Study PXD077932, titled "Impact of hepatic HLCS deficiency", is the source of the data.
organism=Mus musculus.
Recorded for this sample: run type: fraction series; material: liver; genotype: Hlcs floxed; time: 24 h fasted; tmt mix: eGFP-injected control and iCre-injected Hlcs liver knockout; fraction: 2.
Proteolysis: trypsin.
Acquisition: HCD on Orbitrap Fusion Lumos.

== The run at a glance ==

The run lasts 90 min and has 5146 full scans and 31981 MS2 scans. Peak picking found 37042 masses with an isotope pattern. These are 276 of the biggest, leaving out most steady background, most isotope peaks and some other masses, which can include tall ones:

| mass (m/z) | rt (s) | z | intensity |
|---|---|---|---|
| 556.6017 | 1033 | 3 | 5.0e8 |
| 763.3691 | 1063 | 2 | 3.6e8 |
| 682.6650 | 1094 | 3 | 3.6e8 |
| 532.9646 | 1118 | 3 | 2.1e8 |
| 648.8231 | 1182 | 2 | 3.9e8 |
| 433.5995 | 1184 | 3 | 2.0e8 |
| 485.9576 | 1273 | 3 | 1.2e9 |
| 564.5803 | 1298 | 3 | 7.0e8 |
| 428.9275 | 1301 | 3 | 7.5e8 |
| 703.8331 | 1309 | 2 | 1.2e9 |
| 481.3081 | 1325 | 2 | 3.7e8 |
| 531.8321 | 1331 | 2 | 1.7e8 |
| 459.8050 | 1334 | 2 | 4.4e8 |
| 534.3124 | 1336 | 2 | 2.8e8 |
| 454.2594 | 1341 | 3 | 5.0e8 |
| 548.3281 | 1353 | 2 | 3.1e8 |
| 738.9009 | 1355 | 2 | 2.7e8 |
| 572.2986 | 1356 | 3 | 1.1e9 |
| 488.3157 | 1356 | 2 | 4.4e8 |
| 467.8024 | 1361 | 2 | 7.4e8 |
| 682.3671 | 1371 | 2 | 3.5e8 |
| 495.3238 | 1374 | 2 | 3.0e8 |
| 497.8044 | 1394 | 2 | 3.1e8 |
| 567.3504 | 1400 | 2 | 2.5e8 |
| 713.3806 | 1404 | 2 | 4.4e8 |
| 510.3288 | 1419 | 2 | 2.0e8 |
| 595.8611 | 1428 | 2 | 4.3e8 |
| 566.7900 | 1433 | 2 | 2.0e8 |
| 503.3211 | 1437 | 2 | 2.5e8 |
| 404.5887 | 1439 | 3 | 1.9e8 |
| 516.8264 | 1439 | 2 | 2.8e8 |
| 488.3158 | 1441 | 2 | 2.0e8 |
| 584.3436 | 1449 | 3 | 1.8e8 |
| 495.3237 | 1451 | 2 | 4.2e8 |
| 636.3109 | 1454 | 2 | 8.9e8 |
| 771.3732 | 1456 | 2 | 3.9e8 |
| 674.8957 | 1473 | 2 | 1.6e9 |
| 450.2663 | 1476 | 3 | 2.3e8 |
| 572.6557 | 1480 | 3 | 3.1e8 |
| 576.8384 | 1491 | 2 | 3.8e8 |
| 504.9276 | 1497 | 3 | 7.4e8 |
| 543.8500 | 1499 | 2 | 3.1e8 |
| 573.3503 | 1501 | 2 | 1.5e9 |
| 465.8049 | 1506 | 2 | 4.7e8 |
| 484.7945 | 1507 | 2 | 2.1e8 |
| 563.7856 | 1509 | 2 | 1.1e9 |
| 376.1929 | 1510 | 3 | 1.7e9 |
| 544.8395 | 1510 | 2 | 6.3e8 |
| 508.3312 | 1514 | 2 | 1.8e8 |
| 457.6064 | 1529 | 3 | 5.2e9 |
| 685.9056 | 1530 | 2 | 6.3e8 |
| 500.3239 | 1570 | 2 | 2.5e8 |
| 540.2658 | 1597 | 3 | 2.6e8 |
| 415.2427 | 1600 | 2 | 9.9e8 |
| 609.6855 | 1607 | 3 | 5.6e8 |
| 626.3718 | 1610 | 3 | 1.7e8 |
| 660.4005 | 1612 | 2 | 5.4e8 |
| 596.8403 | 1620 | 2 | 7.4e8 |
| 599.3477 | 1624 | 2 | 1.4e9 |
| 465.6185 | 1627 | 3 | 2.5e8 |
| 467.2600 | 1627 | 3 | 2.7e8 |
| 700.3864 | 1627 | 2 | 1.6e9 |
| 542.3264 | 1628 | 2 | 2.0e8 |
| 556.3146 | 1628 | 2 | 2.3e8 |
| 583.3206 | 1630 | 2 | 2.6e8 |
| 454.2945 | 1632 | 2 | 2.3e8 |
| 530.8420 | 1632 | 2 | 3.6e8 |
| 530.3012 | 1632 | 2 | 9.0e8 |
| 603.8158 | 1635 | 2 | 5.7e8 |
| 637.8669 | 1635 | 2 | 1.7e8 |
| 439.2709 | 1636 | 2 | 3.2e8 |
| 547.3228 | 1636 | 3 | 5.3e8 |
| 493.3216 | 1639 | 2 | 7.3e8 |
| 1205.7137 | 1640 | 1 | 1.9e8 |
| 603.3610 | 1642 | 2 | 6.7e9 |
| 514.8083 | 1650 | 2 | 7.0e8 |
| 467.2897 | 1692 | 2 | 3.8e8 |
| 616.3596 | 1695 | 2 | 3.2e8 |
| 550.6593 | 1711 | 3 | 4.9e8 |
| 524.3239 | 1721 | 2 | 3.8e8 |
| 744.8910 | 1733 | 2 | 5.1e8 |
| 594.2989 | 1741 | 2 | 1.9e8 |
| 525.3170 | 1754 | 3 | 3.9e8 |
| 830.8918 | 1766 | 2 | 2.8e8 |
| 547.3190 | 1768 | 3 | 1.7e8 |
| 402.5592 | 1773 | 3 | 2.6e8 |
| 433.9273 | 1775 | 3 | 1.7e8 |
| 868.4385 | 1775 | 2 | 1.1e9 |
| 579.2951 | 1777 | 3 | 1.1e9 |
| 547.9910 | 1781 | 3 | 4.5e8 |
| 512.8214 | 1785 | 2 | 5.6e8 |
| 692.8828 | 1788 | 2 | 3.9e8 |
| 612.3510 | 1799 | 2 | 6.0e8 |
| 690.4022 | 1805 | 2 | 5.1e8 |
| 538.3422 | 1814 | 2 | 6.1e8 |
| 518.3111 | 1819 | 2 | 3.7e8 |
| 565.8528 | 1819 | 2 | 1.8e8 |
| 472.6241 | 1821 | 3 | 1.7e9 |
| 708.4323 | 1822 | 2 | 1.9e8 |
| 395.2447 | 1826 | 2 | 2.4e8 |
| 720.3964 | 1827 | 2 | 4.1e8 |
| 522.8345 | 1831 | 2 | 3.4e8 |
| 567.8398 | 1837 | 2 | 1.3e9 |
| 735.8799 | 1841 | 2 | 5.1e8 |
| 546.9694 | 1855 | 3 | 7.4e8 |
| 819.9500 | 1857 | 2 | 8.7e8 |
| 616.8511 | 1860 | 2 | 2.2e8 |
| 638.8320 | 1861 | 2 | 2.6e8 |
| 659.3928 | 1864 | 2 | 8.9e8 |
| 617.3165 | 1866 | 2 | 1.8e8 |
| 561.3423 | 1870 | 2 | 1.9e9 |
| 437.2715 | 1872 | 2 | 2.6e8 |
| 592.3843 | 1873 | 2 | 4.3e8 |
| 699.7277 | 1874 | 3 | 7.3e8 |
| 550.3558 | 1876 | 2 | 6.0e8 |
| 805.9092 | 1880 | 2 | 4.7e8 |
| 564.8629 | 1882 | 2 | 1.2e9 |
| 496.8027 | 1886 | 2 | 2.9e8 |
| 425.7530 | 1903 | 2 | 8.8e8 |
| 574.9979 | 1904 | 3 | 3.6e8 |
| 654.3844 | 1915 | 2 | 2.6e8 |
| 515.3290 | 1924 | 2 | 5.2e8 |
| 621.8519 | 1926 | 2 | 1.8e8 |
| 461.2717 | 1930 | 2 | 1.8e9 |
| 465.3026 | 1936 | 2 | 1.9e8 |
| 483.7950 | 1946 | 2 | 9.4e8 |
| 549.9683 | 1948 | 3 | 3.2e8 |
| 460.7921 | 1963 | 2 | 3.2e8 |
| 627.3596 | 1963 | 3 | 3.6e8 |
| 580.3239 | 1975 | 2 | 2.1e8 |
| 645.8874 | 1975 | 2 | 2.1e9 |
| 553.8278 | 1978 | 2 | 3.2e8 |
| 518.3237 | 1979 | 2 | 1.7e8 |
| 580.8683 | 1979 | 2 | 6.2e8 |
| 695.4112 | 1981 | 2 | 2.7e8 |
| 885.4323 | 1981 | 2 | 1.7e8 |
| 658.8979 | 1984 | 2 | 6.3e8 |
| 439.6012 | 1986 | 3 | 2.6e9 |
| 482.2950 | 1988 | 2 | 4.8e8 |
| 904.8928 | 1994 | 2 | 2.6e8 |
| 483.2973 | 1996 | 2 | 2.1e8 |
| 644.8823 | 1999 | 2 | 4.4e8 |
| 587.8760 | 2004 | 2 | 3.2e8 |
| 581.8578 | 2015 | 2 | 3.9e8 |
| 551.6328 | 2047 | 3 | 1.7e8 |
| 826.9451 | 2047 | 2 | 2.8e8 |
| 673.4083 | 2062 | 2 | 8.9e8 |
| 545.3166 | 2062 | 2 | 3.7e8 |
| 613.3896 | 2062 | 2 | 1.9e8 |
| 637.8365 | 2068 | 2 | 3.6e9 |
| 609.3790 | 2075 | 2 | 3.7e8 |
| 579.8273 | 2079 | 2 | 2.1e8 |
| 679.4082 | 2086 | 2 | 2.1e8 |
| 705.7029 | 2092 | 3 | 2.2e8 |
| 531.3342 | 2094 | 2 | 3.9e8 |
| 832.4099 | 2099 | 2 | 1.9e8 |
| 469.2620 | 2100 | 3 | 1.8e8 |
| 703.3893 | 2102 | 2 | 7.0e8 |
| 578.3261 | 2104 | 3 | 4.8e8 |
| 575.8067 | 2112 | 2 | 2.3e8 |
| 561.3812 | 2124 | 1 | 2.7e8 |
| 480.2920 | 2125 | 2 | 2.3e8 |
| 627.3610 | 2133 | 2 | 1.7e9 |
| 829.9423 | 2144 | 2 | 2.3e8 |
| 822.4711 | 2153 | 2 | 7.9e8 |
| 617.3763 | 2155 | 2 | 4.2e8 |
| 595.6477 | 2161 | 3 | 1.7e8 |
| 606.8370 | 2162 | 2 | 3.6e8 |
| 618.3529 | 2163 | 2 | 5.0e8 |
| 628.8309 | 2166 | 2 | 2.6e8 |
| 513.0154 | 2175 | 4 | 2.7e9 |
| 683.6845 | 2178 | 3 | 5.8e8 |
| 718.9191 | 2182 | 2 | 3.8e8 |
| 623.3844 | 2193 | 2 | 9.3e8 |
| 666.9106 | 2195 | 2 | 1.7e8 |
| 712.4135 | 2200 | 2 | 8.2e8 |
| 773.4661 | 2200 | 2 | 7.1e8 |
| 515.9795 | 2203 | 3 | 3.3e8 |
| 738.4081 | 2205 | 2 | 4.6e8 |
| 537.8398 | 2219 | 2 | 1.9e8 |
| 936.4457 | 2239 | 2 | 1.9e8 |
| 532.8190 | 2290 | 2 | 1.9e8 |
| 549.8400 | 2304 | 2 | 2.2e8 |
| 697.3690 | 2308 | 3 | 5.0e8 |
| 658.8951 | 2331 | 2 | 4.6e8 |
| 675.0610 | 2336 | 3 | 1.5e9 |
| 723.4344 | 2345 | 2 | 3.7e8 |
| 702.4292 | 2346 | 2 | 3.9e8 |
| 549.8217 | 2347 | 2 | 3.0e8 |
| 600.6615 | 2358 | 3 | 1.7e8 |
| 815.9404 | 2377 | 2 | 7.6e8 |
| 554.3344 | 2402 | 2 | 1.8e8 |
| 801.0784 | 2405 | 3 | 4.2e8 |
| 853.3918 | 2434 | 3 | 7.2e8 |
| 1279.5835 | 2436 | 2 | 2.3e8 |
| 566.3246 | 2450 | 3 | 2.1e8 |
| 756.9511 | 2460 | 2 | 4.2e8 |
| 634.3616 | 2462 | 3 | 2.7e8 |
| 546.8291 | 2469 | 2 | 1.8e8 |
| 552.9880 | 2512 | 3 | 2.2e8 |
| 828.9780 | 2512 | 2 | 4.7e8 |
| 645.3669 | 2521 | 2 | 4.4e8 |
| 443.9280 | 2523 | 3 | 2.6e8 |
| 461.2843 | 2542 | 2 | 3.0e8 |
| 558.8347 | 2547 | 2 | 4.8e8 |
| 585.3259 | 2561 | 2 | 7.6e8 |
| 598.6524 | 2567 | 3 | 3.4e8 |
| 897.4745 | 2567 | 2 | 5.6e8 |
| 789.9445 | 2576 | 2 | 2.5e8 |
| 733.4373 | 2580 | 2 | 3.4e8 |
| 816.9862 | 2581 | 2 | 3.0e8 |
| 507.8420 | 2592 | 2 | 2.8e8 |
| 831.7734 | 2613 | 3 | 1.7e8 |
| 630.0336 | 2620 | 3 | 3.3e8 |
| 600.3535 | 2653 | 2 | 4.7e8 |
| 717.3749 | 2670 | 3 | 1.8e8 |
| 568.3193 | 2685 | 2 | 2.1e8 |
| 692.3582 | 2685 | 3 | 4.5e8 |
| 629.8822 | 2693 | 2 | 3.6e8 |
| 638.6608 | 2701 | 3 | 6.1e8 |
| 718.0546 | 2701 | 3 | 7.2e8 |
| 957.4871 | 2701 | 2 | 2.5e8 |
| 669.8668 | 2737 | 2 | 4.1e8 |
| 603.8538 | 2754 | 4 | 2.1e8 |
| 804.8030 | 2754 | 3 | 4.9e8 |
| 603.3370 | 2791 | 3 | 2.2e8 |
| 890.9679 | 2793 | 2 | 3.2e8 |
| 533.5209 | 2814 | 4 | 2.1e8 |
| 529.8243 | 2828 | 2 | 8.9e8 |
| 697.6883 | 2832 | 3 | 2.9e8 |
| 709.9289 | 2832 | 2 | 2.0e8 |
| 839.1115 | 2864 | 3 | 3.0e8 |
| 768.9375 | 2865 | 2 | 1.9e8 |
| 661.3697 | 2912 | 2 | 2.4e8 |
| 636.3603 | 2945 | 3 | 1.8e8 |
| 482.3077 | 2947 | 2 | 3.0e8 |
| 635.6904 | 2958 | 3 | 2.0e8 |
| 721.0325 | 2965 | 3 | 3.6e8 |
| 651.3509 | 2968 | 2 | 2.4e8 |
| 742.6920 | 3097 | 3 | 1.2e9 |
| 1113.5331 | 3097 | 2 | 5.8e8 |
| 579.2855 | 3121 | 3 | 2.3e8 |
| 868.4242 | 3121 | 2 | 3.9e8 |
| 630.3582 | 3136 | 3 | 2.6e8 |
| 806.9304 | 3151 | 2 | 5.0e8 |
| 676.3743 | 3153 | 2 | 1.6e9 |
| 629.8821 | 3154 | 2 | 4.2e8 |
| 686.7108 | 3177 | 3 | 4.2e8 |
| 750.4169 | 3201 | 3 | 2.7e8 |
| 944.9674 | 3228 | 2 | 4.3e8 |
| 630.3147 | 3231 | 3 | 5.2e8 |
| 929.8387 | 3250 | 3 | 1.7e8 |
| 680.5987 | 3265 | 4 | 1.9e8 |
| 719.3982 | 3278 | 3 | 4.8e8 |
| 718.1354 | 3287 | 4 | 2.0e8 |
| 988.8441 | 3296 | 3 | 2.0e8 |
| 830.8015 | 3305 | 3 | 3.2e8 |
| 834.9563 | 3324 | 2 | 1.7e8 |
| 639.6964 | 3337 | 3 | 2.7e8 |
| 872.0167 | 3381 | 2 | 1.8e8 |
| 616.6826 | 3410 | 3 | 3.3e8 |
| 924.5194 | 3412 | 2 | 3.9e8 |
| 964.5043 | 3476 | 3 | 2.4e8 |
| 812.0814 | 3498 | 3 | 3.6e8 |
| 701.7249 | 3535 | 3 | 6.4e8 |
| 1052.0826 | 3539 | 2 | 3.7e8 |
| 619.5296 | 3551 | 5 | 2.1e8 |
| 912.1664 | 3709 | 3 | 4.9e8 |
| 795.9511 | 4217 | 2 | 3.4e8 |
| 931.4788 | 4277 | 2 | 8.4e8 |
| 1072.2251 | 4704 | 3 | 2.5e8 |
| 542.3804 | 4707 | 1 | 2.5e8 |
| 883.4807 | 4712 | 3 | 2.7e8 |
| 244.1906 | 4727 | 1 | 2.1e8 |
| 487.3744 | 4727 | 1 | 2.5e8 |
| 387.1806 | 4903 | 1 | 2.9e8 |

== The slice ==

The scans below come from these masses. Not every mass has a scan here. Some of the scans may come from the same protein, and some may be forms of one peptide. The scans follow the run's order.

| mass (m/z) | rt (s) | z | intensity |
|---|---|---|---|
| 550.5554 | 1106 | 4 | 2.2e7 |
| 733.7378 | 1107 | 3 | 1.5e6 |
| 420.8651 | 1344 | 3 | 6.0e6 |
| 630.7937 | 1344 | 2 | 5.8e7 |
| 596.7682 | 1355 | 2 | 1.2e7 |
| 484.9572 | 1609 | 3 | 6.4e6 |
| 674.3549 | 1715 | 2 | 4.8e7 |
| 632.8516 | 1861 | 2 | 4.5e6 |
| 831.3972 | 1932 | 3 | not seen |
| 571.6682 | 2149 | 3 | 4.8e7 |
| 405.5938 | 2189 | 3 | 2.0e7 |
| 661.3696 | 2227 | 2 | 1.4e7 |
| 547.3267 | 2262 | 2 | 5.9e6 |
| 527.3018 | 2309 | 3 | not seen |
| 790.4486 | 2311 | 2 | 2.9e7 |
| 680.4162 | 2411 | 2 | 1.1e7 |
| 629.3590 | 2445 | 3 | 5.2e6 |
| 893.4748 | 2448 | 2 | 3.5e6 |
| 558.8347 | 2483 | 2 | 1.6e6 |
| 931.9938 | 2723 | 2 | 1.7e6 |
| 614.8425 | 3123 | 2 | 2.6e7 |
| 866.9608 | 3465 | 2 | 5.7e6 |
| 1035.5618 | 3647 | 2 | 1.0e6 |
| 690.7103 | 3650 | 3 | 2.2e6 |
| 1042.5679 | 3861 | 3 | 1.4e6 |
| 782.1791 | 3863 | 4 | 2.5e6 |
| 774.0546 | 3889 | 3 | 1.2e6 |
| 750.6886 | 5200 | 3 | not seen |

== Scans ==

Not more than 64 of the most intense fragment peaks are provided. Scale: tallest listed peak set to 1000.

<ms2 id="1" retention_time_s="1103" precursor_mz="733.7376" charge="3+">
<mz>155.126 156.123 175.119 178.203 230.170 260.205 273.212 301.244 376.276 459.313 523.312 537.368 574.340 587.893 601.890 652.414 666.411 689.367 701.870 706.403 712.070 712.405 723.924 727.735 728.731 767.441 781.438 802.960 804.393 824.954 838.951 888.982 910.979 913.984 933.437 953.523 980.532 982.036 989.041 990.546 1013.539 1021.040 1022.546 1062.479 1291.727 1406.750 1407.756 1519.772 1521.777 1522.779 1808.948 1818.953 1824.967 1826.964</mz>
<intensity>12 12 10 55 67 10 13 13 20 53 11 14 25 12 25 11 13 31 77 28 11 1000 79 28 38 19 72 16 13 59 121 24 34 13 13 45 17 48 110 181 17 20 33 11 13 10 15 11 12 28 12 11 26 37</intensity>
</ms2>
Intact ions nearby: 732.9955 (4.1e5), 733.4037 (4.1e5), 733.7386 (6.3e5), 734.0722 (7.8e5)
Possible identities:
1. (+229.16)-K(+229.16)K(+229.16)EEEDDDM(+15.99)K(+229.16): 90%
From: Charged multivesicular body protein 4b (Chmp4b, Q9D8B3)
Fragment annotation: y1 376.276, y2 523.312, b3^2 537.368, b4^2 601.890, b5^2 666.411, b6^2 723.924, b7^2 781.438, b8^2 838.951, y2-64 459.313, y3-64 574.340, y4-64 689.367, y5-64 804.393, y6-64 933.437, y7-64 1062.479, precursor-64^3 712.405, precursor-18^3 727.735, cleaved tag 230.170

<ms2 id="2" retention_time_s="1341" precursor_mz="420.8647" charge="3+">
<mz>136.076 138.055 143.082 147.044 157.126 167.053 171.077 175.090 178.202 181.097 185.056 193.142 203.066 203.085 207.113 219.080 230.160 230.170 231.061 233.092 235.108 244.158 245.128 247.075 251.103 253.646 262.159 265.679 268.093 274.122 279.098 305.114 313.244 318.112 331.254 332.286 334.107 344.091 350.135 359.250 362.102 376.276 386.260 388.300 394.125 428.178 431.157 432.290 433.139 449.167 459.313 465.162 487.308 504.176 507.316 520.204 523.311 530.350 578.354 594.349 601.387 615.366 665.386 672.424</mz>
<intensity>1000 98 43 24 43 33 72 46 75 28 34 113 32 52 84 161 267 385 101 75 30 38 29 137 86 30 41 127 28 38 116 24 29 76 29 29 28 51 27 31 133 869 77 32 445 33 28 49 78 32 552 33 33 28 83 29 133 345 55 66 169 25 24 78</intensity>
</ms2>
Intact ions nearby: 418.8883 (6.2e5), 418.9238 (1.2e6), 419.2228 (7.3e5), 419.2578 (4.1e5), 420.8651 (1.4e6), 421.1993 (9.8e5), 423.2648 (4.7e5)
Possible identities:
1. YDDMAAAM(+15.99)K(+229.16): 99%
From: 14-3-3 protein beta/alpha (Ywhab, Q9CQV8) (or a close relative)
Fragment annotation: y1 376.276, y2 523.311, y2^2 262.159, y3 594.349, y4 665.386, b2 279.098, b3 394.125, y1-17 359.250, y2-64 459.313, y2-64^2 230.160, y2-17^2 253.646, y3-64 530.350, y4-64 601.387, y5-64 672.424, a2 251.103, internal MAA 274.122, internal DMA 318.112, internal DDM 362.102, internal DDMA 433.139, immonium Y 136.076, cleaved tag 230.170

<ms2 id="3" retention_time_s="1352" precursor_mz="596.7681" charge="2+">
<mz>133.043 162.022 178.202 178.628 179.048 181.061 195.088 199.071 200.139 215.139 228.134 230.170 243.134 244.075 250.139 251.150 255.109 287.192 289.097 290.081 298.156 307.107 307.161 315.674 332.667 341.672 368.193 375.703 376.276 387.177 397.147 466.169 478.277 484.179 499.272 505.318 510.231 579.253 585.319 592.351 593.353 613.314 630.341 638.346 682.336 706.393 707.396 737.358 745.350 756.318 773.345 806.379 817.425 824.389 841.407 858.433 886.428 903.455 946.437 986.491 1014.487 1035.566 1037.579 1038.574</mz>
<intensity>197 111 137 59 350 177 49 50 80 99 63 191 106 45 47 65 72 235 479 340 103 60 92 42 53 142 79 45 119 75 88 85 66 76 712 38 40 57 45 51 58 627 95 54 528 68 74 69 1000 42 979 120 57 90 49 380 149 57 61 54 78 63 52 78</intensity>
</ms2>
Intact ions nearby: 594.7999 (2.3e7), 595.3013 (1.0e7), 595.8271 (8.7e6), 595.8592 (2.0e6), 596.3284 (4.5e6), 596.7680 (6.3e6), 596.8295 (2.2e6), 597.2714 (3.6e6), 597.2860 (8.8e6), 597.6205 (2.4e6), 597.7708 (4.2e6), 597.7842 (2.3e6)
Possible identities:
1. (+229.16)-GPDNC(+57.02)IQC(+57.02): 99%
From: Epidermal growth factor receptor (Egfr, Q01279)
Fragment annotation: y1 179.048, y2 307.107, b1 287.192, b3 499.272, b4 613.314, b5 773.345, b6 886.428, b7 1014.487, y2-18 289.097, y2-17 290.081, b5-17 756.318, a4 585.319, a5 745.350, a6 858.433, a7 986.491, immonium C(cam) 133.043, cleaved tag 230.170

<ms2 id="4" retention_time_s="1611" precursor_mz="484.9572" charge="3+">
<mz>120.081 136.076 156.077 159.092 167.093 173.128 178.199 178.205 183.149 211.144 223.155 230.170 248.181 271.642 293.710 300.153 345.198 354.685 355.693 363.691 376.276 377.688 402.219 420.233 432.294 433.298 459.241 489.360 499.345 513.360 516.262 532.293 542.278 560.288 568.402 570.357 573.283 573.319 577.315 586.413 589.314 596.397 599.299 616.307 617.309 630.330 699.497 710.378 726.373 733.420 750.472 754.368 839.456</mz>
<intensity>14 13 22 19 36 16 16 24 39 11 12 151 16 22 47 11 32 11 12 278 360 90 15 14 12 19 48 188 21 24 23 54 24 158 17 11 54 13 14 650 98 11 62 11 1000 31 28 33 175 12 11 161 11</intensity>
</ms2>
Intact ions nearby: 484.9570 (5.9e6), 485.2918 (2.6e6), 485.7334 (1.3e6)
Possible identities:
1. (+229.16)-DGGTGHIPLK(+229.16): 99%
From: SPRY domain-containing protein 7 (Spryd7, Q3TFQ1)
Fragment annotation: y1 376.276, y2 489.360, y3 586.413, y3^2 293.710, y4 699.497, b1 345.198, b2 402.219, b3 459.241, b4 560.288, b5 617.309, b6 754.368, b6^2 377.688, y3-18 568.402, b4-18 542.278, b5-18 599.299, a4 532.293, a5 589.314, a6 726.373, internal IP-28 183.149, internal IP 211.144, cleaved tag 230.170

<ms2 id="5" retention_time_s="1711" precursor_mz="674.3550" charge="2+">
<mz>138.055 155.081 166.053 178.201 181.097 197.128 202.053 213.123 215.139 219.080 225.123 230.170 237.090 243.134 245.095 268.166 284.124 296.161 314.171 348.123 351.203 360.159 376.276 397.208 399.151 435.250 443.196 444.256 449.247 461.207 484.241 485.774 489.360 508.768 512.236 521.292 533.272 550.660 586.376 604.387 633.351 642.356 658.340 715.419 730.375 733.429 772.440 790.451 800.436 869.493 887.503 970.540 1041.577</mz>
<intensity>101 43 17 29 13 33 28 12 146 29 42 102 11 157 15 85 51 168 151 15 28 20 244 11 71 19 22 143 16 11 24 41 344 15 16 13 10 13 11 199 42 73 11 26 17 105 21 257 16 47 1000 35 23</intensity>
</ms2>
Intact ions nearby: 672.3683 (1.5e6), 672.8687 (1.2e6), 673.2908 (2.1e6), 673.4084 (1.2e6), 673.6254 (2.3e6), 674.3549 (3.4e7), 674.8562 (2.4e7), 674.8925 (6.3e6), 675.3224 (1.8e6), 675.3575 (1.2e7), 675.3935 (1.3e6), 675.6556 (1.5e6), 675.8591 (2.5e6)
Possible identities:
1. ELAM(+15.99)PGEDLK(+229.16): 99%
From: Elongation factor Tu, mitochondrial (Tufm, Q8BFR5)
Fragment annotation: y1 376.276, y2 489.360, y3 604.387, y4 733.429, y5 790.451, y6 887.503, y6^2 444.256, b2 243.134, b3 314.171, b4 461.207, y3-18 586.376, y4-18 715.419, y5-18 772.440, y6-18 869.493, y6-18^2 435.250, y7-64 970.540, y7-18^2 508.768, y8-64 1041.577, b2-18 225.123, b3-18 296.161, b4-64 397.208, b4-18 443.196, a2 215.139, precursor-64^2 642.356, internal PG 155.081, internal AM(+15.99) 219.080, internal M(+15.99)P 245.095, internal PGE 284.124, internal PGED 399.151, internal PGEDL 512.236, cleaved tag 230.170

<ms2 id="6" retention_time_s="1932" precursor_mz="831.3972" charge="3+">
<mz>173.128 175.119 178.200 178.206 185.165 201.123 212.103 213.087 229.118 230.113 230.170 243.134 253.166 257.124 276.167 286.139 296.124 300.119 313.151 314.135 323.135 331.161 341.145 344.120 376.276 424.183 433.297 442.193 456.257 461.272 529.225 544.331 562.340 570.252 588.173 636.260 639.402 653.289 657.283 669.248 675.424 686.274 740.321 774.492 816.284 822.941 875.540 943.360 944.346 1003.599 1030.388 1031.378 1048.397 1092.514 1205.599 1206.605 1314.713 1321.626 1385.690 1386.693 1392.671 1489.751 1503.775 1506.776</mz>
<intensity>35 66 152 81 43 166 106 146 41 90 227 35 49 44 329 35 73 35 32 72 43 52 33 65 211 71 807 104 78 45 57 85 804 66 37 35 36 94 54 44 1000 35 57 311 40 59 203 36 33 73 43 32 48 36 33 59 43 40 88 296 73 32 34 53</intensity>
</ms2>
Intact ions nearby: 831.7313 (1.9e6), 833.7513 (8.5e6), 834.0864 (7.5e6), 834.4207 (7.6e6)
Possible identities:
1. DLGGNDNM(+15.99)GASPDTQQTVIEGK(+229.16): 99%
From: Polymeric immunoglobulin receptor (Pigr, O70570)
Fragment annotation: y1 376.276, y2 433.297, y3 562.340, y4 675.424, y5 774.492, y6 875.540, y7 1003.599, b2 229.118, b3 286.139, b7 686.274, b11 1048.397, y3-18 544.331, b7-17 669.248, b8-17 816.284, b10-18 943.360, b10-17 944.346, b11-18 1030.388, b11-17 1031.378, a2 201.123, internal TQ-18 212.103, internal PD 213.087, internal TQ 230.113, internal IE 243.134, internal QQ 257.124, internal PDT-18 296.124, internal SPD 300.119, internal GASP 313.151, internal PDT 314.135, internal NDN 344.120, internal PDTQ 442.193, internal PDTQQ 570.252, cleaved tag 230.170

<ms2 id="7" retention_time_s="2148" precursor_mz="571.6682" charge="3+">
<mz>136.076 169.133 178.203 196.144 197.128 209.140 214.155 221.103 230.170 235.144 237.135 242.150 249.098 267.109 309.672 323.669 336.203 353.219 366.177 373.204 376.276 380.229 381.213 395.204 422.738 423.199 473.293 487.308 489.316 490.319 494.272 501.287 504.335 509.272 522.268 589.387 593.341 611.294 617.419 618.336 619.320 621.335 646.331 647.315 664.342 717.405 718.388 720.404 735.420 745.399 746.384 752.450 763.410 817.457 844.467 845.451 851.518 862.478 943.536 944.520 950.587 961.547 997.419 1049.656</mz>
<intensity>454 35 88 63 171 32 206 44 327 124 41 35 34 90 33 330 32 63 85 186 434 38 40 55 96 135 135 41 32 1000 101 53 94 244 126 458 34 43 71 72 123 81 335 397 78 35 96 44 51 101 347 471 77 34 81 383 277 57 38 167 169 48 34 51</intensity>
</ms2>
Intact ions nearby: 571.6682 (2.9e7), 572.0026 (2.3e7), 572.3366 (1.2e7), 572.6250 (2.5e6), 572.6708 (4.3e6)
Possible identities:
1. QIGVEHVVVYVNK(+229.16): 99%
From: Elongation factor Tu, mitochondrial (Tufm, Q8BFR5)
Fragment annotation: y1 376.276, y2 490.319, y3 589.387, y4 752.450, y5 851.518, y6 950.587, y7 1049.656, b2 242.150, b6 664.342, b7 763.410, b8 862.478, b9 961.547, y2-17 473.293, y4-17 735.420, b4-18 380.229, b4-17 381.213, b5-18 509.272, b6-18 646.331, b6-17 647.315, b6-18^2 323.669, b7-18 745.399, b7-17 746.384, b7-18^2 373.204, b8-18 844.467, b8-17 845.451, b8-18^2 422.738, b9-18 943.536, b9-17 944.520, a2 214.155, internal HV-28 209.140, internal HV 237.135, internal EH-18 249.098, internal EH 267.109, internal HVV 336.203, internal VEH 366.177, internal GVEH 423.199, immonium Y 136.076, cleaved tag 230.170

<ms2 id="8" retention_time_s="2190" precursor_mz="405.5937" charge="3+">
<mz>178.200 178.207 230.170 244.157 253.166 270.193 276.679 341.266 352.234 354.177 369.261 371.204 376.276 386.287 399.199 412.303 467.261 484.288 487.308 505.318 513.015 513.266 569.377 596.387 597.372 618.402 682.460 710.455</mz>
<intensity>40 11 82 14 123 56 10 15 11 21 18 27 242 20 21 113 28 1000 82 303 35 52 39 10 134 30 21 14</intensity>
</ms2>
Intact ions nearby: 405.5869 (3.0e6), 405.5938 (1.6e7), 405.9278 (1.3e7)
Possible identities:
1. IRVDILEK(+229.16): 99%
From: Glutathione S-transferase Mu 6 (Gstm6, O35660)
Fragment annotation: y1 376.276, y2 505.318, y2^2 253.166, y3 618.402, b2 270.193, b3 369.261, b4 484.288, b5 597.372, b6 710.455, y2-18 487.308, y2-18^2 244.157, b3-17 352.234, b4-17 467.261, a3 341.266, a5 569.377, a6 682.460, internal RVD 371.204, cleaved tag 230.170

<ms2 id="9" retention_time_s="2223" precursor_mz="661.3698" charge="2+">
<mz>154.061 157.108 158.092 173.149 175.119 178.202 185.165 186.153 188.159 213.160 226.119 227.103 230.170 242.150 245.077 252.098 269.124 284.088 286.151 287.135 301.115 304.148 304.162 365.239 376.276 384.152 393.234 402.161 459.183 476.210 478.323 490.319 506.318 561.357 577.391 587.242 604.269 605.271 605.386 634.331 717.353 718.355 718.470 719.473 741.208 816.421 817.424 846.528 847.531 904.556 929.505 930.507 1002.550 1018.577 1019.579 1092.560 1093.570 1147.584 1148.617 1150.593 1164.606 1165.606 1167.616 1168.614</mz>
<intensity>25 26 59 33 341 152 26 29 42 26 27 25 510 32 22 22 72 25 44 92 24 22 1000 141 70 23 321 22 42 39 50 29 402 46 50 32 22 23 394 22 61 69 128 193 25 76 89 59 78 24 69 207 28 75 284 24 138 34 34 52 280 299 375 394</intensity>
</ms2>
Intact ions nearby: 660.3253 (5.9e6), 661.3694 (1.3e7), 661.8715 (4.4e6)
Possible identities:
1. (+229.16)-YLVIQGDER: 99%
From: Epidermal growth factor receptor (Egfr, Q01279)
Fragment annotation: y1 175.119, y2 304.162, y4 476.210, y5 604.269, y6 717.353, y7 816.421, y8 929.505, b1 393.234, b2 506.318, b3 605.386, b4 718.470, b5 846.528, b7 1018.577, y1-18 157.108, y1-17 158.092, y2-18 286.151, y2-17 287.135, y3-17 402.161, y4-17 459.183, y5-17 587.242, a1 365.239, a2 478.323, a3 577.391, internal LV-28 185.165, internal LV 213.160, internal IQ 242.150, internal DE 245.077, internal QGD 301.115, cleaved tag 230.170

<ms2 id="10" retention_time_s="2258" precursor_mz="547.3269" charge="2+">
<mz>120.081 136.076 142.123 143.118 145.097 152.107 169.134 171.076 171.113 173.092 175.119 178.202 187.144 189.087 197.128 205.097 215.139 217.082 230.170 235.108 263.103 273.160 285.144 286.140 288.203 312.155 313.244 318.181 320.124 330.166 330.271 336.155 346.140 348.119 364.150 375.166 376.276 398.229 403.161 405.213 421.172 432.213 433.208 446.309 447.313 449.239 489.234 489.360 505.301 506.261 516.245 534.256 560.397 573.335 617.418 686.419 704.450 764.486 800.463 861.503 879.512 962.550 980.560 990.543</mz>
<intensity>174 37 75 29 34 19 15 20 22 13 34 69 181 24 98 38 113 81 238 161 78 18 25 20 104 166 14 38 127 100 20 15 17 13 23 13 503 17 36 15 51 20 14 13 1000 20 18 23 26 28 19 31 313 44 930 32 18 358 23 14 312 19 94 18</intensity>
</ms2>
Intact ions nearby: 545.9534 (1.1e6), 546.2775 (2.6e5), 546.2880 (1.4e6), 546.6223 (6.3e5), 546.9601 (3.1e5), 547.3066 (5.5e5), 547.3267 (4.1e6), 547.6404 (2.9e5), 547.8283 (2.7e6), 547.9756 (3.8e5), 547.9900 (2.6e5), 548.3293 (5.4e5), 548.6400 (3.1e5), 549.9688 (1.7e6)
Possible identities:
1. ITDFGLAK(+229.16): 99%
From: Epidermal growth factor receptor (Egfr, Q01279)
Fragment annotation: y1 376.276, y2 447.313, y3 560.397, y4 617.418, y5 764.486, y6 879.512, y7 980.560, b2 215.139, b3 330.166, b5 534.256, y6-18 861.503, y7-18 962.550, b2-18 197.128, b3-18 312.155, b5-18 516.245, a2 187.144, a5 506.261, internal GL-28 143.118, internal GL 171.113, internal TD-28 189.087, internal FG 205.097, internal TD 217.082, internal DF-28 235.108, internal DF 263.103, internal FGL 318.181, internal DFG 320.124, internal TDF-18 346.140, internal TDF 364.150, internal TDFG 421.172, internal DFGL 433.208, immonium F 120.081, cleaved tag 230.170

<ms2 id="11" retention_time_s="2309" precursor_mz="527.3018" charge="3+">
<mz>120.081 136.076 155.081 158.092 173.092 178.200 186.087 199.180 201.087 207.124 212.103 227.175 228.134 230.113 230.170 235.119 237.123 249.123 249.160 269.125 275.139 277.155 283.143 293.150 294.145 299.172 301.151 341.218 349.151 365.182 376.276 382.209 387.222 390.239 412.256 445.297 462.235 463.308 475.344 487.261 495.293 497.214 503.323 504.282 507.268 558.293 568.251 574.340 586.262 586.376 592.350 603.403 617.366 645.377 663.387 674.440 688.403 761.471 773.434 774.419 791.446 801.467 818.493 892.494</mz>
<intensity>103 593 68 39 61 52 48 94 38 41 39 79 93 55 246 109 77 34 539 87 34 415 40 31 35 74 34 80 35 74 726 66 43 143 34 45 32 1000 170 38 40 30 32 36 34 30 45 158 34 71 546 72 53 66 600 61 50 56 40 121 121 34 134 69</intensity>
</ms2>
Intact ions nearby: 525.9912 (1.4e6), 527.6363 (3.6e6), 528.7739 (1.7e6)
Possible identities:
1. YLILNATQAESK(+229.16): 99%
From: 14-3-3 protein beta/alpha (Ywhab, Q9CQV8)
Fragment annotation: y1 376.276, y2 463.308, y3 592.350, y4 663.387, y5 791.446, y6 892.494, b2 277.155, b3 390.239, b4 503.323, b5 617.366, b6 688.403, y2-18 445.297, y3-18 574.340, y4-18 645.377, y5-18 773.434, y5-17 774.419, y5-18^2 387.222, a2 249.160, internal AT-18 155.081, internal NA-28 158.092, internal AT 173.092, internal NA 186.087, internal LI-28 199.180, internal AE 201.087, internal TQ-18 212.103, internal LI 227.175, internal LN 228.134, internal TQ 230.113, internal ATQ-18 283.143, internal LNA 299.172, internal ATQ 301.151, internal ILN 341.218, internal ILNA 412.256, immonium Y 136.076, cleaved tag 230.170

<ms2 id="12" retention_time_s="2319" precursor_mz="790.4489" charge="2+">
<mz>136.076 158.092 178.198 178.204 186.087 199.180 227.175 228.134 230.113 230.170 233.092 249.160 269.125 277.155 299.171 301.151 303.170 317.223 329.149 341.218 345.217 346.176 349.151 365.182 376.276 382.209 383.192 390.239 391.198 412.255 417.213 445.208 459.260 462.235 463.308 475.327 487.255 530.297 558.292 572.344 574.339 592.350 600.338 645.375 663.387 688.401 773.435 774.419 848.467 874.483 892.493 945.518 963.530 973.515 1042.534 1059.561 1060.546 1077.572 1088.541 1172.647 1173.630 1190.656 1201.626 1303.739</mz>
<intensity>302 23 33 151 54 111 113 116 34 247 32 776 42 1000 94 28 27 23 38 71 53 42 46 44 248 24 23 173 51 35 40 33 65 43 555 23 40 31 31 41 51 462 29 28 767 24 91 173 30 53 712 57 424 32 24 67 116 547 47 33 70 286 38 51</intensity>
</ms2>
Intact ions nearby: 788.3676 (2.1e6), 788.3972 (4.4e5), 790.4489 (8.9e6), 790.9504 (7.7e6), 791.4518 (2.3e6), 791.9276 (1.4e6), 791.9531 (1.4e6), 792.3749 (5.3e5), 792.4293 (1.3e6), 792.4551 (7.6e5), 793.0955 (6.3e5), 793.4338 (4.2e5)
The same neutral mass as scan 11, in a different charge state and at about the same time. Shared peaks include scan 11's b2, b3, b6, y1, y2, y3, y4 and y6.
Possible identities:
1. YLILNATQAESK(+229.16): 99%
From: 14-3-3 protein beta/alpha (Ywhab, Q9CQV8)
Fragment annotation: y1 376.276, y2 463.308, y3 592.350, y4 663.387, y6 892.493, y7 963.530, y8 1077.572, y9 1190.656, y10 1303.739, b2 277.155, b3 390.239, b6 688.401, y3-18 574.339, y4-18 645.375, y5-18 773.435, y5-17 774.419, y6-18 874.483, y7-18 945.518, y8-18 1059.561, y8-17 1060.546, y9-18 1172.647, y9-17 1173.630, b5-17 600.338, a2 249.160, internal NA-28 158.092, internal NA 186.087, internal LI-28 199.180, internal LI 227.175, internal LN 228.134, internal TQ 230.113, internal LNA 299.171, internal ATQ 301.151, internal ILN 341.218, internal ILNA 412.255, immonium Y 136.076, cleaved tag 230.170

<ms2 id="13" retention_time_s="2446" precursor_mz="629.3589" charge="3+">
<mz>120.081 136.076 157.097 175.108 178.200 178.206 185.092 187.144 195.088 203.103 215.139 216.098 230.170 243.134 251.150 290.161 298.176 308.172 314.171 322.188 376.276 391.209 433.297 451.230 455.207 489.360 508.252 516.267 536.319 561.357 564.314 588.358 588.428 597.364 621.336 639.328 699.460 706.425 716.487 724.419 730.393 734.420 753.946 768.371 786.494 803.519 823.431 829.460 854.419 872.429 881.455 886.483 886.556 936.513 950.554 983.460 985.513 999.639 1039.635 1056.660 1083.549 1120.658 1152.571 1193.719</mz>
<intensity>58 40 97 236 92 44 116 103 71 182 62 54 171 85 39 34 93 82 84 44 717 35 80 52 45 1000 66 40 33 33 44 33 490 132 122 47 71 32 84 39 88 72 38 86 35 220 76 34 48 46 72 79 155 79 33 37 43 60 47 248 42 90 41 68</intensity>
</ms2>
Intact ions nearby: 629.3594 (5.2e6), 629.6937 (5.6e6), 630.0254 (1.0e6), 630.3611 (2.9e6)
Possible identities:
1. TTIEAIHGLM(+15.99)SQVIK(+229.16): 99%
From: COP9 signalosome complex subunit 5 (Cops5, O35864)
Fragment annotation: y1 376.276, y2 489.360, y3 588.428, y4 716.487, y5 803.519, y6 950.554, y8 1120.658, b2 203.103, b5 516.267, b8 823.431, b9 936.513, b10 1083.549, y4-17 699.460, y5-17 786.494, y6-64 886.556, y7-64 999.639, y8-64 1056.660, y9-64 1193.719, b2-18 185.092, b3-18 298.176, b11-18 1152.571, a2 175.108, internal TI-28 187.144, internal HG 195.088, internal TI 215.139, internal SQ 216.098, internal IE 243.134, internal IH 251.150, internal IHG 308.172, internal IEA 314.171, internal AIH 322.188, internal EAIH 451.230, internal HGLM(+15.99) 455.207, cleaved tag 230.170

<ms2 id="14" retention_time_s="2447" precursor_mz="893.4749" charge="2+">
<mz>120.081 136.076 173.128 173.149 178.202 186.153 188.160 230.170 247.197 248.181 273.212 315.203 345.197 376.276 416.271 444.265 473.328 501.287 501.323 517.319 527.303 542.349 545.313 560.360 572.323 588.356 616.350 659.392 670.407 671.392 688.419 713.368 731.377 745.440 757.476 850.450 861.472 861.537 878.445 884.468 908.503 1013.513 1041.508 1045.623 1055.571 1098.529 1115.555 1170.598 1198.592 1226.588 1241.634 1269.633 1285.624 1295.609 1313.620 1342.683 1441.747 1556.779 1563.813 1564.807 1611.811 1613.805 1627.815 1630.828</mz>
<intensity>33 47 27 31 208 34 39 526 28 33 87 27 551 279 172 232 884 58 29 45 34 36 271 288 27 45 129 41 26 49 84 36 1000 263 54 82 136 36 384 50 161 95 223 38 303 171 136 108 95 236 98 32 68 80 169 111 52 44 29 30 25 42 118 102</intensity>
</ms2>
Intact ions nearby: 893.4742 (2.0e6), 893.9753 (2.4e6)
Possible identities:
1. (+229.16)-DVTADFYGQSPK(+229.16): 99%
From: Dipeptidyl peptidase 2 (Dpp7, Q9ET22)
Fragment annotation: y1 376.276, y2 473.328, y3 560.360, y4 688.419, y5 745.440, y6 908.503, y7 1055.571, y8 1170.598, y9 1241.634, y10 1342.683, y11 1441.747, b1 345.197, b2 444.265, b3 545.313, b4 616.350, b5 731.377, b6 878.445, b7 1041.508, b8 1098.529, b9 1226.588, b10 1313.620, y3-18 542.349, y4-18 670.407, y4-17 671.392, b3-18 527.303, b5-18 713.368, b10-18 1295.609, a2 416.271, a3 517.319, a4 588.356, a6 850.450, a7 1013.513, a9 1198.592, a10 1285.624, precursor-18^2 884.468, immonium F 120.081, immonium Y 136.076, cleaved tag 230.170

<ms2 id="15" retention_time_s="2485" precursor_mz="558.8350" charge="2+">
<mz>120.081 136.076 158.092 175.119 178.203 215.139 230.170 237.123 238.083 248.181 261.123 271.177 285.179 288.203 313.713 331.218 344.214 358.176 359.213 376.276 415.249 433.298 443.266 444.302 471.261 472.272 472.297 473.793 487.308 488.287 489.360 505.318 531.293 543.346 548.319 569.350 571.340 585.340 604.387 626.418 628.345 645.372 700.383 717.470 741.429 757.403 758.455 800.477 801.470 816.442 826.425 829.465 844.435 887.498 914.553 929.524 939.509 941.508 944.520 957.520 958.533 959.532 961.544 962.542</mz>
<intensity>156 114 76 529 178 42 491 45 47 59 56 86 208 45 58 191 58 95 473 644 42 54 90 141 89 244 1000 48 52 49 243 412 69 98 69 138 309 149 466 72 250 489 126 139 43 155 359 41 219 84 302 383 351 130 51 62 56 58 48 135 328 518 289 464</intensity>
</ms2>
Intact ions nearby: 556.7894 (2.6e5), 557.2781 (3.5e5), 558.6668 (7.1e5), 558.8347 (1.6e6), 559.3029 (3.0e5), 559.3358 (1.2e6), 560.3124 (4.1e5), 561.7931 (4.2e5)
Possible identities:
1. (+229.16)-ELPPYLR: 75%
From: Ubiquitin/ISG15-conjugating enzyme E2 L6 (Ube2l6, Q9QZU9), if the peptide is right
Fragment annotation: y1 175.119, y2 288.203, y4 548.319, y5 645.372, y6 758.455, b1 359.213, b2 472.297, b3 569.350, b5 829.465, y1-17 158.092, y2-17 271.177, y4-17 531.293, y5-17 628.345, y6-17 741.429, a1 331.218, a2 444.302, a5 801.470, internal PPY 358.176, internal LPPY 471.261, immonium Y 136.076, cleaved tag 230.170

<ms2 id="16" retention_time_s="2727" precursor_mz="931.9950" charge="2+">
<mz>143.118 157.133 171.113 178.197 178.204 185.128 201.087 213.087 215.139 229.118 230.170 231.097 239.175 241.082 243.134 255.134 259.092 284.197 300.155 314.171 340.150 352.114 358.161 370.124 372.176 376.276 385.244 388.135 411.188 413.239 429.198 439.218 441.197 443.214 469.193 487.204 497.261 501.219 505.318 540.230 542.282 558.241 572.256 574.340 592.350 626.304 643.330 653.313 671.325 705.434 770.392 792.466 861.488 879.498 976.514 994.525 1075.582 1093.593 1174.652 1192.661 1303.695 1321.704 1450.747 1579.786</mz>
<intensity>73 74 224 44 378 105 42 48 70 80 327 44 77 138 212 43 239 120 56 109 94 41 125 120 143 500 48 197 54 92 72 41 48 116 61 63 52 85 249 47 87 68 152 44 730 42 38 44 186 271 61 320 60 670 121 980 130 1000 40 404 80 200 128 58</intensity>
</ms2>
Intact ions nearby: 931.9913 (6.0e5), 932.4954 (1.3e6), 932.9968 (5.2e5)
Possible identities:
1. VALEEEVVDSSISEK(+229.16): 99%
From: Polymeric immunoglobulin receptor (Pigr, O70570)
Fragment annotation: y1 376.276, y2 505.318, y3 592.350, y4 705.434, y5 792.466, y6 879.498, y7 994.525, y8 1093.593, y9 1192.661, y10 1321.704, y11 1450.747, y12 1579.786, b2 171.113, b3 284.197, b4 413.239, b5 542.282, b6 671.325, b7 770.392, y3-18 574.340, y6-18 861.488, y7-18 976.514, y8-18 1075.582, y9-18 1174.652, y10-18 1303.695, b6-18 653.313, a2 143.118, a4 385.244, a6 643.330, internal AL-28 157.133, internal AL 185.128, internal LE-28 215.139, internal EV 229.118, internal EE-28 231.097, internal EE-18 241.082, internal LE 243.134, internal EE 259.092, internal ALE 314.171, internal EEV-18 340.150, internal EEV 358.161, internal EEE-18 370.124, internal LEE 372.176, internal EEE 388.135, internal ALEE 443.214, internal EEEV 487.204, internal LEEE 501.219, cleaved tag 230.170

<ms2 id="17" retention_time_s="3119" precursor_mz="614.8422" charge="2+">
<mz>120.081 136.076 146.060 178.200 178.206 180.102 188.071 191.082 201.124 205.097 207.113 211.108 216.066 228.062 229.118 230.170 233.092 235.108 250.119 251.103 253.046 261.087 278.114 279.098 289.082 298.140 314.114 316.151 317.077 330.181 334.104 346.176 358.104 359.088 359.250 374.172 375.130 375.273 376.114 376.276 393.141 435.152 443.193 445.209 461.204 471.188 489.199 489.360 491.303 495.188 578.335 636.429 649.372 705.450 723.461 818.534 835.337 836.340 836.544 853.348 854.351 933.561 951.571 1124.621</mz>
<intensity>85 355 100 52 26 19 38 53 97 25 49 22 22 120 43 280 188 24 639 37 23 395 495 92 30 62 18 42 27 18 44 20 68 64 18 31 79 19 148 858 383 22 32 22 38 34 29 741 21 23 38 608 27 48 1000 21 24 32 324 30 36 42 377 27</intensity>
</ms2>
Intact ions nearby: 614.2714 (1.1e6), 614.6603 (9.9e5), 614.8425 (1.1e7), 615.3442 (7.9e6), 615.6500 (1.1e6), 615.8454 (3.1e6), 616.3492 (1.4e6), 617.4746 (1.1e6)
Possible identities:
1. NYDLSFLK(+229.16): 99%
From: Epidermal growth factor receptor (Egfr, Q01279)
Fragment annotation: y1 376.276, y2 489.360, y3 636.429, y4 723.461, y5 836.544, y6 951.571, b2 278.114, b3 393.141, y1-17 359.250, y4-18 705.450, y5-18 818.534, y6-18 933.561, b2-17 261.087, b3-18 375.130, b3-17 376.114, b4-17 489.199, a2 250.119, internal LS 201.124, internal SF-28 207.113, internal DL 229.118, internal SF 235.108, internal YD-28 251.103, internal YD 279.098, internal DLS-18 298.140, internal DLS 316.151, immonium F 120.081, immonium Y 136.076, cleaved tag 230.170

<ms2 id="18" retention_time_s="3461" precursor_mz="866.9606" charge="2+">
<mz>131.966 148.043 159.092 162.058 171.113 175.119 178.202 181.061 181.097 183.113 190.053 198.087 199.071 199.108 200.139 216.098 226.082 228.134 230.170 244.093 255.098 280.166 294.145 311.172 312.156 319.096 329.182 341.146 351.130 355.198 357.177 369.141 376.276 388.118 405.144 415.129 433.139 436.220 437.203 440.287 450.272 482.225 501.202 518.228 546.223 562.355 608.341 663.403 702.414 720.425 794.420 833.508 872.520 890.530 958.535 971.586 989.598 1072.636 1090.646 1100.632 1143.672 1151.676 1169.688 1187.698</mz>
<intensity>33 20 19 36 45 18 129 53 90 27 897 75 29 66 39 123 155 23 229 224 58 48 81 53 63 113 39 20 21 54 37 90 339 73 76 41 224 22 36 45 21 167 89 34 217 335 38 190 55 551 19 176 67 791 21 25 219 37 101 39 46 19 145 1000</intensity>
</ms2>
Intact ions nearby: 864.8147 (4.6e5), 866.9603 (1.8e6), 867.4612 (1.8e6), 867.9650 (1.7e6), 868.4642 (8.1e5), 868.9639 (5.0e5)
Possible identities:
1. (+42.01)-M(+15.99)ENIPTVGLGTWK(+229.16): 99%
From: 1,5-anhydro-D-fructose reductase (Akr1e2, Q9DCT1)
Fragment annotation: y1 376.276, y2 562.355, y3 663.403, y4 720.425, y5 833.508, y6 890.530, y7 989.598, y8 1090.646, y9 1187.698, b1 190.053, b2 319.096, b3 433.139, b4 546.223, y4-18 702.414, y6-18 872.520, y7-18 971.586, y8-18 1072.636, y9-18 1169.688, b2-64 255.098, b3-64 369.141, b3-18 415.129, b4-64 482.225, a1 162.058, a3 405.144, a4 518.228, internal GL 171.113, internal PT-18 181.097, internal PT 199.108, internal NI-28 200.139, internal EN-28 216.098, internal EN-18 226.082, internal NI 228.134, internal EN 244.093, internal GLGT 329.182, internal PTVG 355.198, internal ENI 357.177, immonium W 159.092, cleaved tag 230.170

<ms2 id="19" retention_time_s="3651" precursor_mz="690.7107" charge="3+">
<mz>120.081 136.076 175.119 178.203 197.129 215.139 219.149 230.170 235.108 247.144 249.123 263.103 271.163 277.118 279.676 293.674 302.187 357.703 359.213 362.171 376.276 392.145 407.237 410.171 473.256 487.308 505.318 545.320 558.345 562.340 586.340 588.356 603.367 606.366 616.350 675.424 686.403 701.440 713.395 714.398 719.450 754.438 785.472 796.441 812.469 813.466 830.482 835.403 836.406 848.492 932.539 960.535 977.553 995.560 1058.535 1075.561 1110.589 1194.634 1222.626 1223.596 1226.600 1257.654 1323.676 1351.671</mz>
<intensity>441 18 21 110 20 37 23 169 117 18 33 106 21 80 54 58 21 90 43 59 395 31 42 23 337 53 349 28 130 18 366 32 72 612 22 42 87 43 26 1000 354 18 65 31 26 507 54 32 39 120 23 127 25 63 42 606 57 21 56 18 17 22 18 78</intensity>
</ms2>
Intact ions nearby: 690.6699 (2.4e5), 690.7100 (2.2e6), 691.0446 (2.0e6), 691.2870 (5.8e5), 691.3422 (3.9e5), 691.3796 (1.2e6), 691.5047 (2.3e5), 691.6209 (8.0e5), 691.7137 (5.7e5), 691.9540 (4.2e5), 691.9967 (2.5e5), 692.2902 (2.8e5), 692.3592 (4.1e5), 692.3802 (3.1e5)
Possible identities:
1. (+229.16)-ENIQVFDFELTEK(+229.16): 99%
From: 1,5-anhydro-D-fructose reductase (Akr1e2, Q9DCT1)
Fragment annotation: y1 376.276, y2 505.318, y3 606.366, y4 719.450, y5 848.492, y6 995.560, y7 1110.589, y8 1257.654, b1 359.213, b2 473.256, b3 586.340, b4 714.398, b5 813.466, b6 960.535, b7 1075.561, b8 1222.626, b9 1351.671, y2-18 487.308, y3-18 588.356, y4-18 701.440, y5-18 830.482, y6-18 977.553, b5-17 796.441, b7-17 1058.535, a3 558.345, a4 686.403, a5 785.472, a6 932.539, a8 1194.634, a9 1323.676, internal LT-18 197.129, internal LT 215.139, internal VF-28 219.149, internal FD-28 235.108, internal VF 247.144, internal FE-28 249.123, internal FD 263.103, internal FE 277.118, internal VFD 362.171, internal DFE 392.145, internal FDF 410.171, immonium F 120.081, cleaved tag 230.170

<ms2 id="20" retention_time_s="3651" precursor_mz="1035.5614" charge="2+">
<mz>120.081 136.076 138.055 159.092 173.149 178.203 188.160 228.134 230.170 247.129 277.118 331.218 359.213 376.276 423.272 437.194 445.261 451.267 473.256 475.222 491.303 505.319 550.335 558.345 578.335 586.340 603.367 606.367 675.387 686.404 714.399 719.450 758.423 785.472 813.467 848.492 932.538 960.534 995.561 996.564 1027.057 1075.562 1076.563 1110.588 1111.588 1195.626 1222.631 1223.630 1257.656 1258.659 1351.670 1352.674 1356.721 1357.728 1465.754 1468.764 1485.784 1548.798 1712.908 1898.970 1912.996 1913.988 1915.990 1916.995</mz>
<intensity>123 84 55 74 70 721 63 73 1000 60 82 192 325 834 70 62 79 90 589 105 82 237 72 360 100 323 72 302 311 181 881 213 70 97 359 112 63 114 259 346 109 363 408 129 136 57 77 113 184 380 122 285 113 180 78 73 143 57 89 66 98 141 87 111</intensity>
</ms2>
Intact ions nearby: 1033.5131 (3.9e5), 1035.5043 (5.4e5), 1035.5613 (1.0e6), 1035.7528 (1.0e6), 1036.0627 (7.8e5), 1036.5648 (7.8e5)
Same neutral mass as scan 19, at another charge and at about the same time. Recurring here: scan 19's y1, y2, y3, y4, y5, y6, y7 and y8.
Possible identities:
1. (+229.16)-ENIQVFDFELTEK(+229.16): 99%
From: 1,5-anhydro-D-fructose reductase (Akr1e2, Q9DCT1)
Fragment annotation: y1 376.276, y2 505.319, y3 606.367, y4 719.450, y5 848.492, y6 995.561, y7 1110.588, y8 1257.656, y9 1356.721, b1 359.213, b2 473.256, b3 586.340, b4 714.399, b5 813.467, b6 960.534, b7 1075.562, b8 1222.631, b9 1351.670, a1 331.218, a2 445.261, a3 558.345, a4 686.404, a5 785.472, a6 932.538, precursor-17^2 1027.057, internal NI 228.134, internal FE 277.118, immonium F 120.081, cleaved tag 230.170, b7+i 1076.563, y7+i 1111.588, b8+i 1223.630, y9+i 1357.728

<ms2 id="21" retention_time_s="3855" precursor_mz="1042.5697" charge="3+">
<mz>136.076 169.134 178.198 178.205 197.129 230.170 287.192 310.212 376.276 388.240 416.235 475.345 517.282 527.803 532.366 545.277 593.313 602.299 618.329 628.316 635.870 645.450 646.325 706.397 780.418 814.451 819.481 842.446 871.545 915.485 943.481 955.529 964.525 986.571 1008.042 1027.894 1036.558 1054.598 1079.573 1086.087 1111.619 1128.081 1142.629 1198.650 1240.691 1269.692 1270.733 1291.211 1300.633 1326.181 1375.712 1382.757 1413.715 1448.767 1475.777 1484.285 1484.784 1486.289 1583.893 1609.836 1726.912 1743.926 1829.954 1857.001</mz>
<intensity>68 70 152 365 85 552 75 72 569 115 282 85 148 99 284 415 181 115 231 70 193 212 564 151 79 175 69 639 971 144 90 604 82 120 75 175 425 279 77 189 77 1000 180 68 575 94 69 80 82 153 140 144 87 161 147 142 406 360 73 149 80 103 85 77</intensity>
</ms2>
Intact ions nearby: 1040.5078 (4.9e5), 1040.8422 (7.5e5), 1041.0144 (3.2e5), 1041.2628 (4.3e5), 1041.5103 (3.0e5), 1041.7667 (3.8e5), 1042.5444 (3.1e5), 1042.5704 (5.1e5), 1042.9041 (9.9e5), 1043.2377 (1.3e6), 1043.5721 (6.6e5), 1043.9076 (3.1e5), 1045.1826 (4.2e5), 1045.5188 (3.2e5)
Possible identities:
1. (+229.16)-GEETPVIVGSALC(+57.02)ALEQRDPELGVK(+229.16): 99%
From: Elongation factor Tu, mitochondrial (Tufm, Q8BFR5)
Fragment annotation: y1 376.276, y2 475.345, y3 532.366, y4 645.450, y6 871.545, y7 986.571, y9 1270.733, y9^2 635.870, y12 1583.893, y13 1743.926, y14 1857.001, y15^2 964.525, y16^2 1008.042, y17^2 1036.558, y18^2 1086.087, y19^2 1142.629, y21^2 1240.691, y22^2 1291.211, b1 287.192, b2 416.235, b3 545.277, b4 646.325, b6 842.446, b7 955.529, b8 1054.598, b9 1111.619, b10 1198.650, b11 1269.692, b15 1726.912, b19^2 1128.081, b23^2 1326.181, b24^2 1375.712, b4-18 628.316, a2 388.240, a3 517.282, a4 618.329, a6 814.451, internal PV-28 169.134, internal PV 197.129, internal PVI 310.212, cleaved tag 230.170

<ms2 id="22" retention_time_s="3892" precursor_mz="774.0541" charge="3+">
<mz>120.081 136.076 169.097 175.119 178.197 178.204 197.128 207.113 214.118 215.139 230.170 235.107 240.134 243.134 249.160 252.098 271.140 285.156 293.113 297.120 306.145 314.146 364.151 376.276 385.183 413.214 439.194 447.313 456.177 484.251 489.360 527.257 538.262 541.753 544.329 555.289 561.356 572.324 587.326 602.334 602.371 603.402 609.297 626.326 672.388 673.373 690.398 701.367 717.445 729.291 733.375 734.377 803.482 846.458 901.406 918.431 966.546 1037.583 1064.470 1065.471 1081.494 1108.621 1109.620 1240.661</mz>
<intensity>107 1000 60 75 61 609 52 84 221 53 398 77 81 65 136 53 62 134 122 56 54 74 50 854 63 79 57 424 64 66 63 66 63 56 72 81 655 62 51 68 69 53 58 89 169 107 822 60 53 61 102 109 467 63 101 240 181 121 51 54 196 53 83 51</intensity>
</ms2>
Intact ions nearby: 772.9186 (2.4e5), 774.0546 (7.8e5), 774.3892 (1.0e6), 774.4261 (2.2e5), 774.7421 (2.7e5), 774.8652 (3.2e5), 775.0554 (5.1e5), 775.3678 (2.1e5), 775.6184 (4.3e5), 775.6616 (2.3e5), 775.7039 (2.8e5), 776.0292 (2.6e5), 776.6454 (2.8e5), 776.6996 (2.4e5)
Possible identities:
1. VNAQAAAYEYMAAYIENAK(+229.16): 99%
From: COP9 signalosome complex subunit 5 (Cops5, O35864)
Fragment annotation: y1 376.276, y2 447.313, y3 561.356, y4 690.398, y5 803.482, y6 966.546, y7 1037.583, y8 1108.621, b2 214.118, b3 285.156, b4 413.214, b5 484.251, b6 555.289, b7 626.326, b9 918.431, b10 1081.494, y3-17 544.329, y4-18 672.388, y4-17 673.373, b6-17 538.262, b7-17 609.297, b9-17 901.406, b10-17 1064.470, internal AY-28 207.113, internal IE-28 215.139, internal AY 235.107, internal IE 243.134, internal AQA 271.140, internal YE 293.113, internal AAY 306.145, internal NAQ 314.146, internal AYE 364.151, internal NAQA 385.183, internal YEY 456.177, immonium Y 136.076, cleaved tag 230.170, b10-17+i 1065.471

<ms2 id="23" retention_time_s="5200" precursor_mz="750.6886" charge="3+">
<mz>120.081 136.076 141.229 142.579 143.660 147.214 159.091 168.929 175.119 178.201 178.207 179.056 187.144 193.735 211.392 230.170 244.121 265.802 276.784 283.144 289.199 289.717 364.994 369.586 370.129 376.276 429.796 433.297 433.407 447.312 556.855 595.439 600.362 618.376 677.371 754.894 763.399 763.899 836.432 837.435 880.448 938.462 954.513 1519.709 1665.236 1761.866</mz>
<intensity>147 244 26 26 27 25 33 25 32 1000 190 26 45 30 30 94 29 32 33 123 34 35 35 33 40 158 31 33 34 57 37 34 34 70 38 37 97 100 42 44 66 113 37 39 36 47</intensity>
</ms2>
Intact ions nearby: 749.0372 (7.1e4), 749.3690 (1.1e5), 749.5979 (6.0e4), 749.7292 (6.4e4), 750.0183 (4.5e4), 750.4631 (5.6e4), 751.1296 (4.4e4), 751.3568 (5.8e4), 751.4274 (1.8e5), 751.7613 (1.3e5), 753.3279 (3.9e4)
Possible identities: unidentified

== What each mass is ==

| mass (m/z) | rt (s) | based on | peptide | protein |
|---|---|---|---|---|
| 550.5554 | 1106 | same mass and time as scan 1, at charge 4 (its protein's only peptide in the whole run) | (+229.16)-K(+229.16)K(+229.16)EEEDDDM(+15.99)K(+229.16) | Chmp4b (rests on one peptide) |
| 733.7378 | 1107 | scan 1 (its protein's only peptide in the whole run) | (+229.16)-K(+229.16)K(+229.16)EEEDDDM(+15.99)K(+229.16) | Chmp4b (rests on one peptide) |
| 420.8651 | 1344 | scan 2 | YDDMAAAM(+15.99)K(+229.16) | Ywhab (or a close relative) |
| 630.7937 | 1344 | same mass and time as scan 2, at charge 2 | YDDMAAAM(+15.99)K(+229.16) | Ywhab (or a close relative) |
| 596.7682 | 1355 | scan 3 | (+229.16)-GPDNC(+57.02)IQC(+57.02) | Egfr |
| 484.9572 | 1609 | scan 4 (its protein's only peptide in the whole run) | (+229.16)-DGGTGHIPLK(+229.16) | Spryd7 (rests on one peptide) |
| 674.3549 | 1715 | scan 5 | ELAM(+15.99)PGEDLK(+229.16) | Tufm |
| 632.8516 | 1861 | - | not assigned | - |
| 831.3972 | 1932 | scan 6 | DLGGNDNM(+15.99)GASPDTQQTVIEGK(+229.16) | Pigr |
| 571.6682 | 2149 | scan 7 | QIGVEHVVVYVNK(+229.16) | Tufm |
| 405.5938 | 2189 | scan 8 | IRVDILEK(+229.16) | Gstm6 |
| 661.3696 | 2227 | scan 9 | (+229.16)-YLVIQGDER | Egfr |
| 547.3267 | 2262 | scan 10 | ITDFGLAK(+229.16) | Egfr |
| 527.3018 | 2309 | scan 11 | YLILNATQAESK(+229.16) | Ywhab |
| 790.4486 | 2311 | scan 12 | YLILNATQAESK(+229.16) | Ywhab |
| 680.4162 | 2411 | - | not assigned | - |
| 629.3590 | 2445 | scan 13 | TTIEAIHGLM(+15.99)SQVIK(+229.16) | Cops5 |
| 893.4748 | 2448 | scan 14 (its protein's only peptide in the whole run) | (+229.16)-DVTADFYGQSPK(+229.16) | Dpp7 (rests on one peptide) |
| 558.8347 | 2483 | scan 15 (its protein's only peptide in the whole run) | (+229.16)-ELPPYLR (uncertain) | Ube2l6, if the peptide is right (rests on one peptide) |
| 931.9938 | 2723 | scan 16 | VALEEEVVDSSISEK(+229.16) | Pigr |
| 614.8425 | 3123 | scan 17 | NYDLSFLK(+229.16) | Egfr |
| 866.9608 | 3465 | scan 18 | (+42.01)-M(+15.99)ENIPTVGLGTWK(+229.16) | Akr1e2 |
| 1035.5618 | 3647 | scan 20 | (+229.16)-ENIQVFDFELTEK(+229.16) | Akr1e2 |
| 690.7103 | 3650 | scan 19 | (+229.16)-ENIQVFDFELTEK(+229.16) | Akr1e2 |
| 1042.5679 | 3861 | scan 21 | (+229.16)-GEETPVIVGSALC(+57.02)ALEQRDPELGVK(+229.16) | Tufm |
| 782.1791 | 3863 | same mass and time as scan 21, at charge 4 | (+229.16)-GEETPVIVGSALC(+57.02)ALEQRDPELGVK(+229.16) | Tufm |
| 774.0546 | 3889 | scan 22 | VNAQAAAYEYMAAYIENAK(+229.16) | Cops5 |
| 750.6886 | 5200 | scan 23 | not assigned | - |

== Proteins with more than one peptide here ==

- Scans 2, 11 and 12: 2 peptides of 14-3-3 protein beta/alpha (Ywhab, Q9CQV8). These scans cover residues 21-29 and 106-117 of its 246 residues. 1 of the peptides could also come from a close relative.
- Scans 3, 9, 10 and 17: 4 peptides of Epidermal growth factor receptor (Egfr, Q01279). These scans cover residues 73-80, 575-582, 855-862 and 980-988 of its 1210 residues.
- Scans 5, 7 and 21: 3 peptides of Elongation factor Tu, mitochondrial (Tufm, Q8BFR5). These scans cover residues 170-182, 210-234 and 396-405 of its 452 residues.
- Scans 6 and 16: 2 peptides of Polymeric immunoglobulin receptor (Pigr, O70570). These scans cover residues 585-599 and 698-719 of its 771 residues.
- Scans 13 and 22: 2 peptides of COP9 signalosome complex subunit 5 (Cops5, O35864). These scans cover residues 107-125 and 310-324 of its 334 residues.
- Scans 18, 19 and 20: 2 peptides of 1,5-anhydro-D-fructose reductase (Akr1e2, Q9DCT1). These scans cover residues 1-13 and 257-269 of its 301 residues.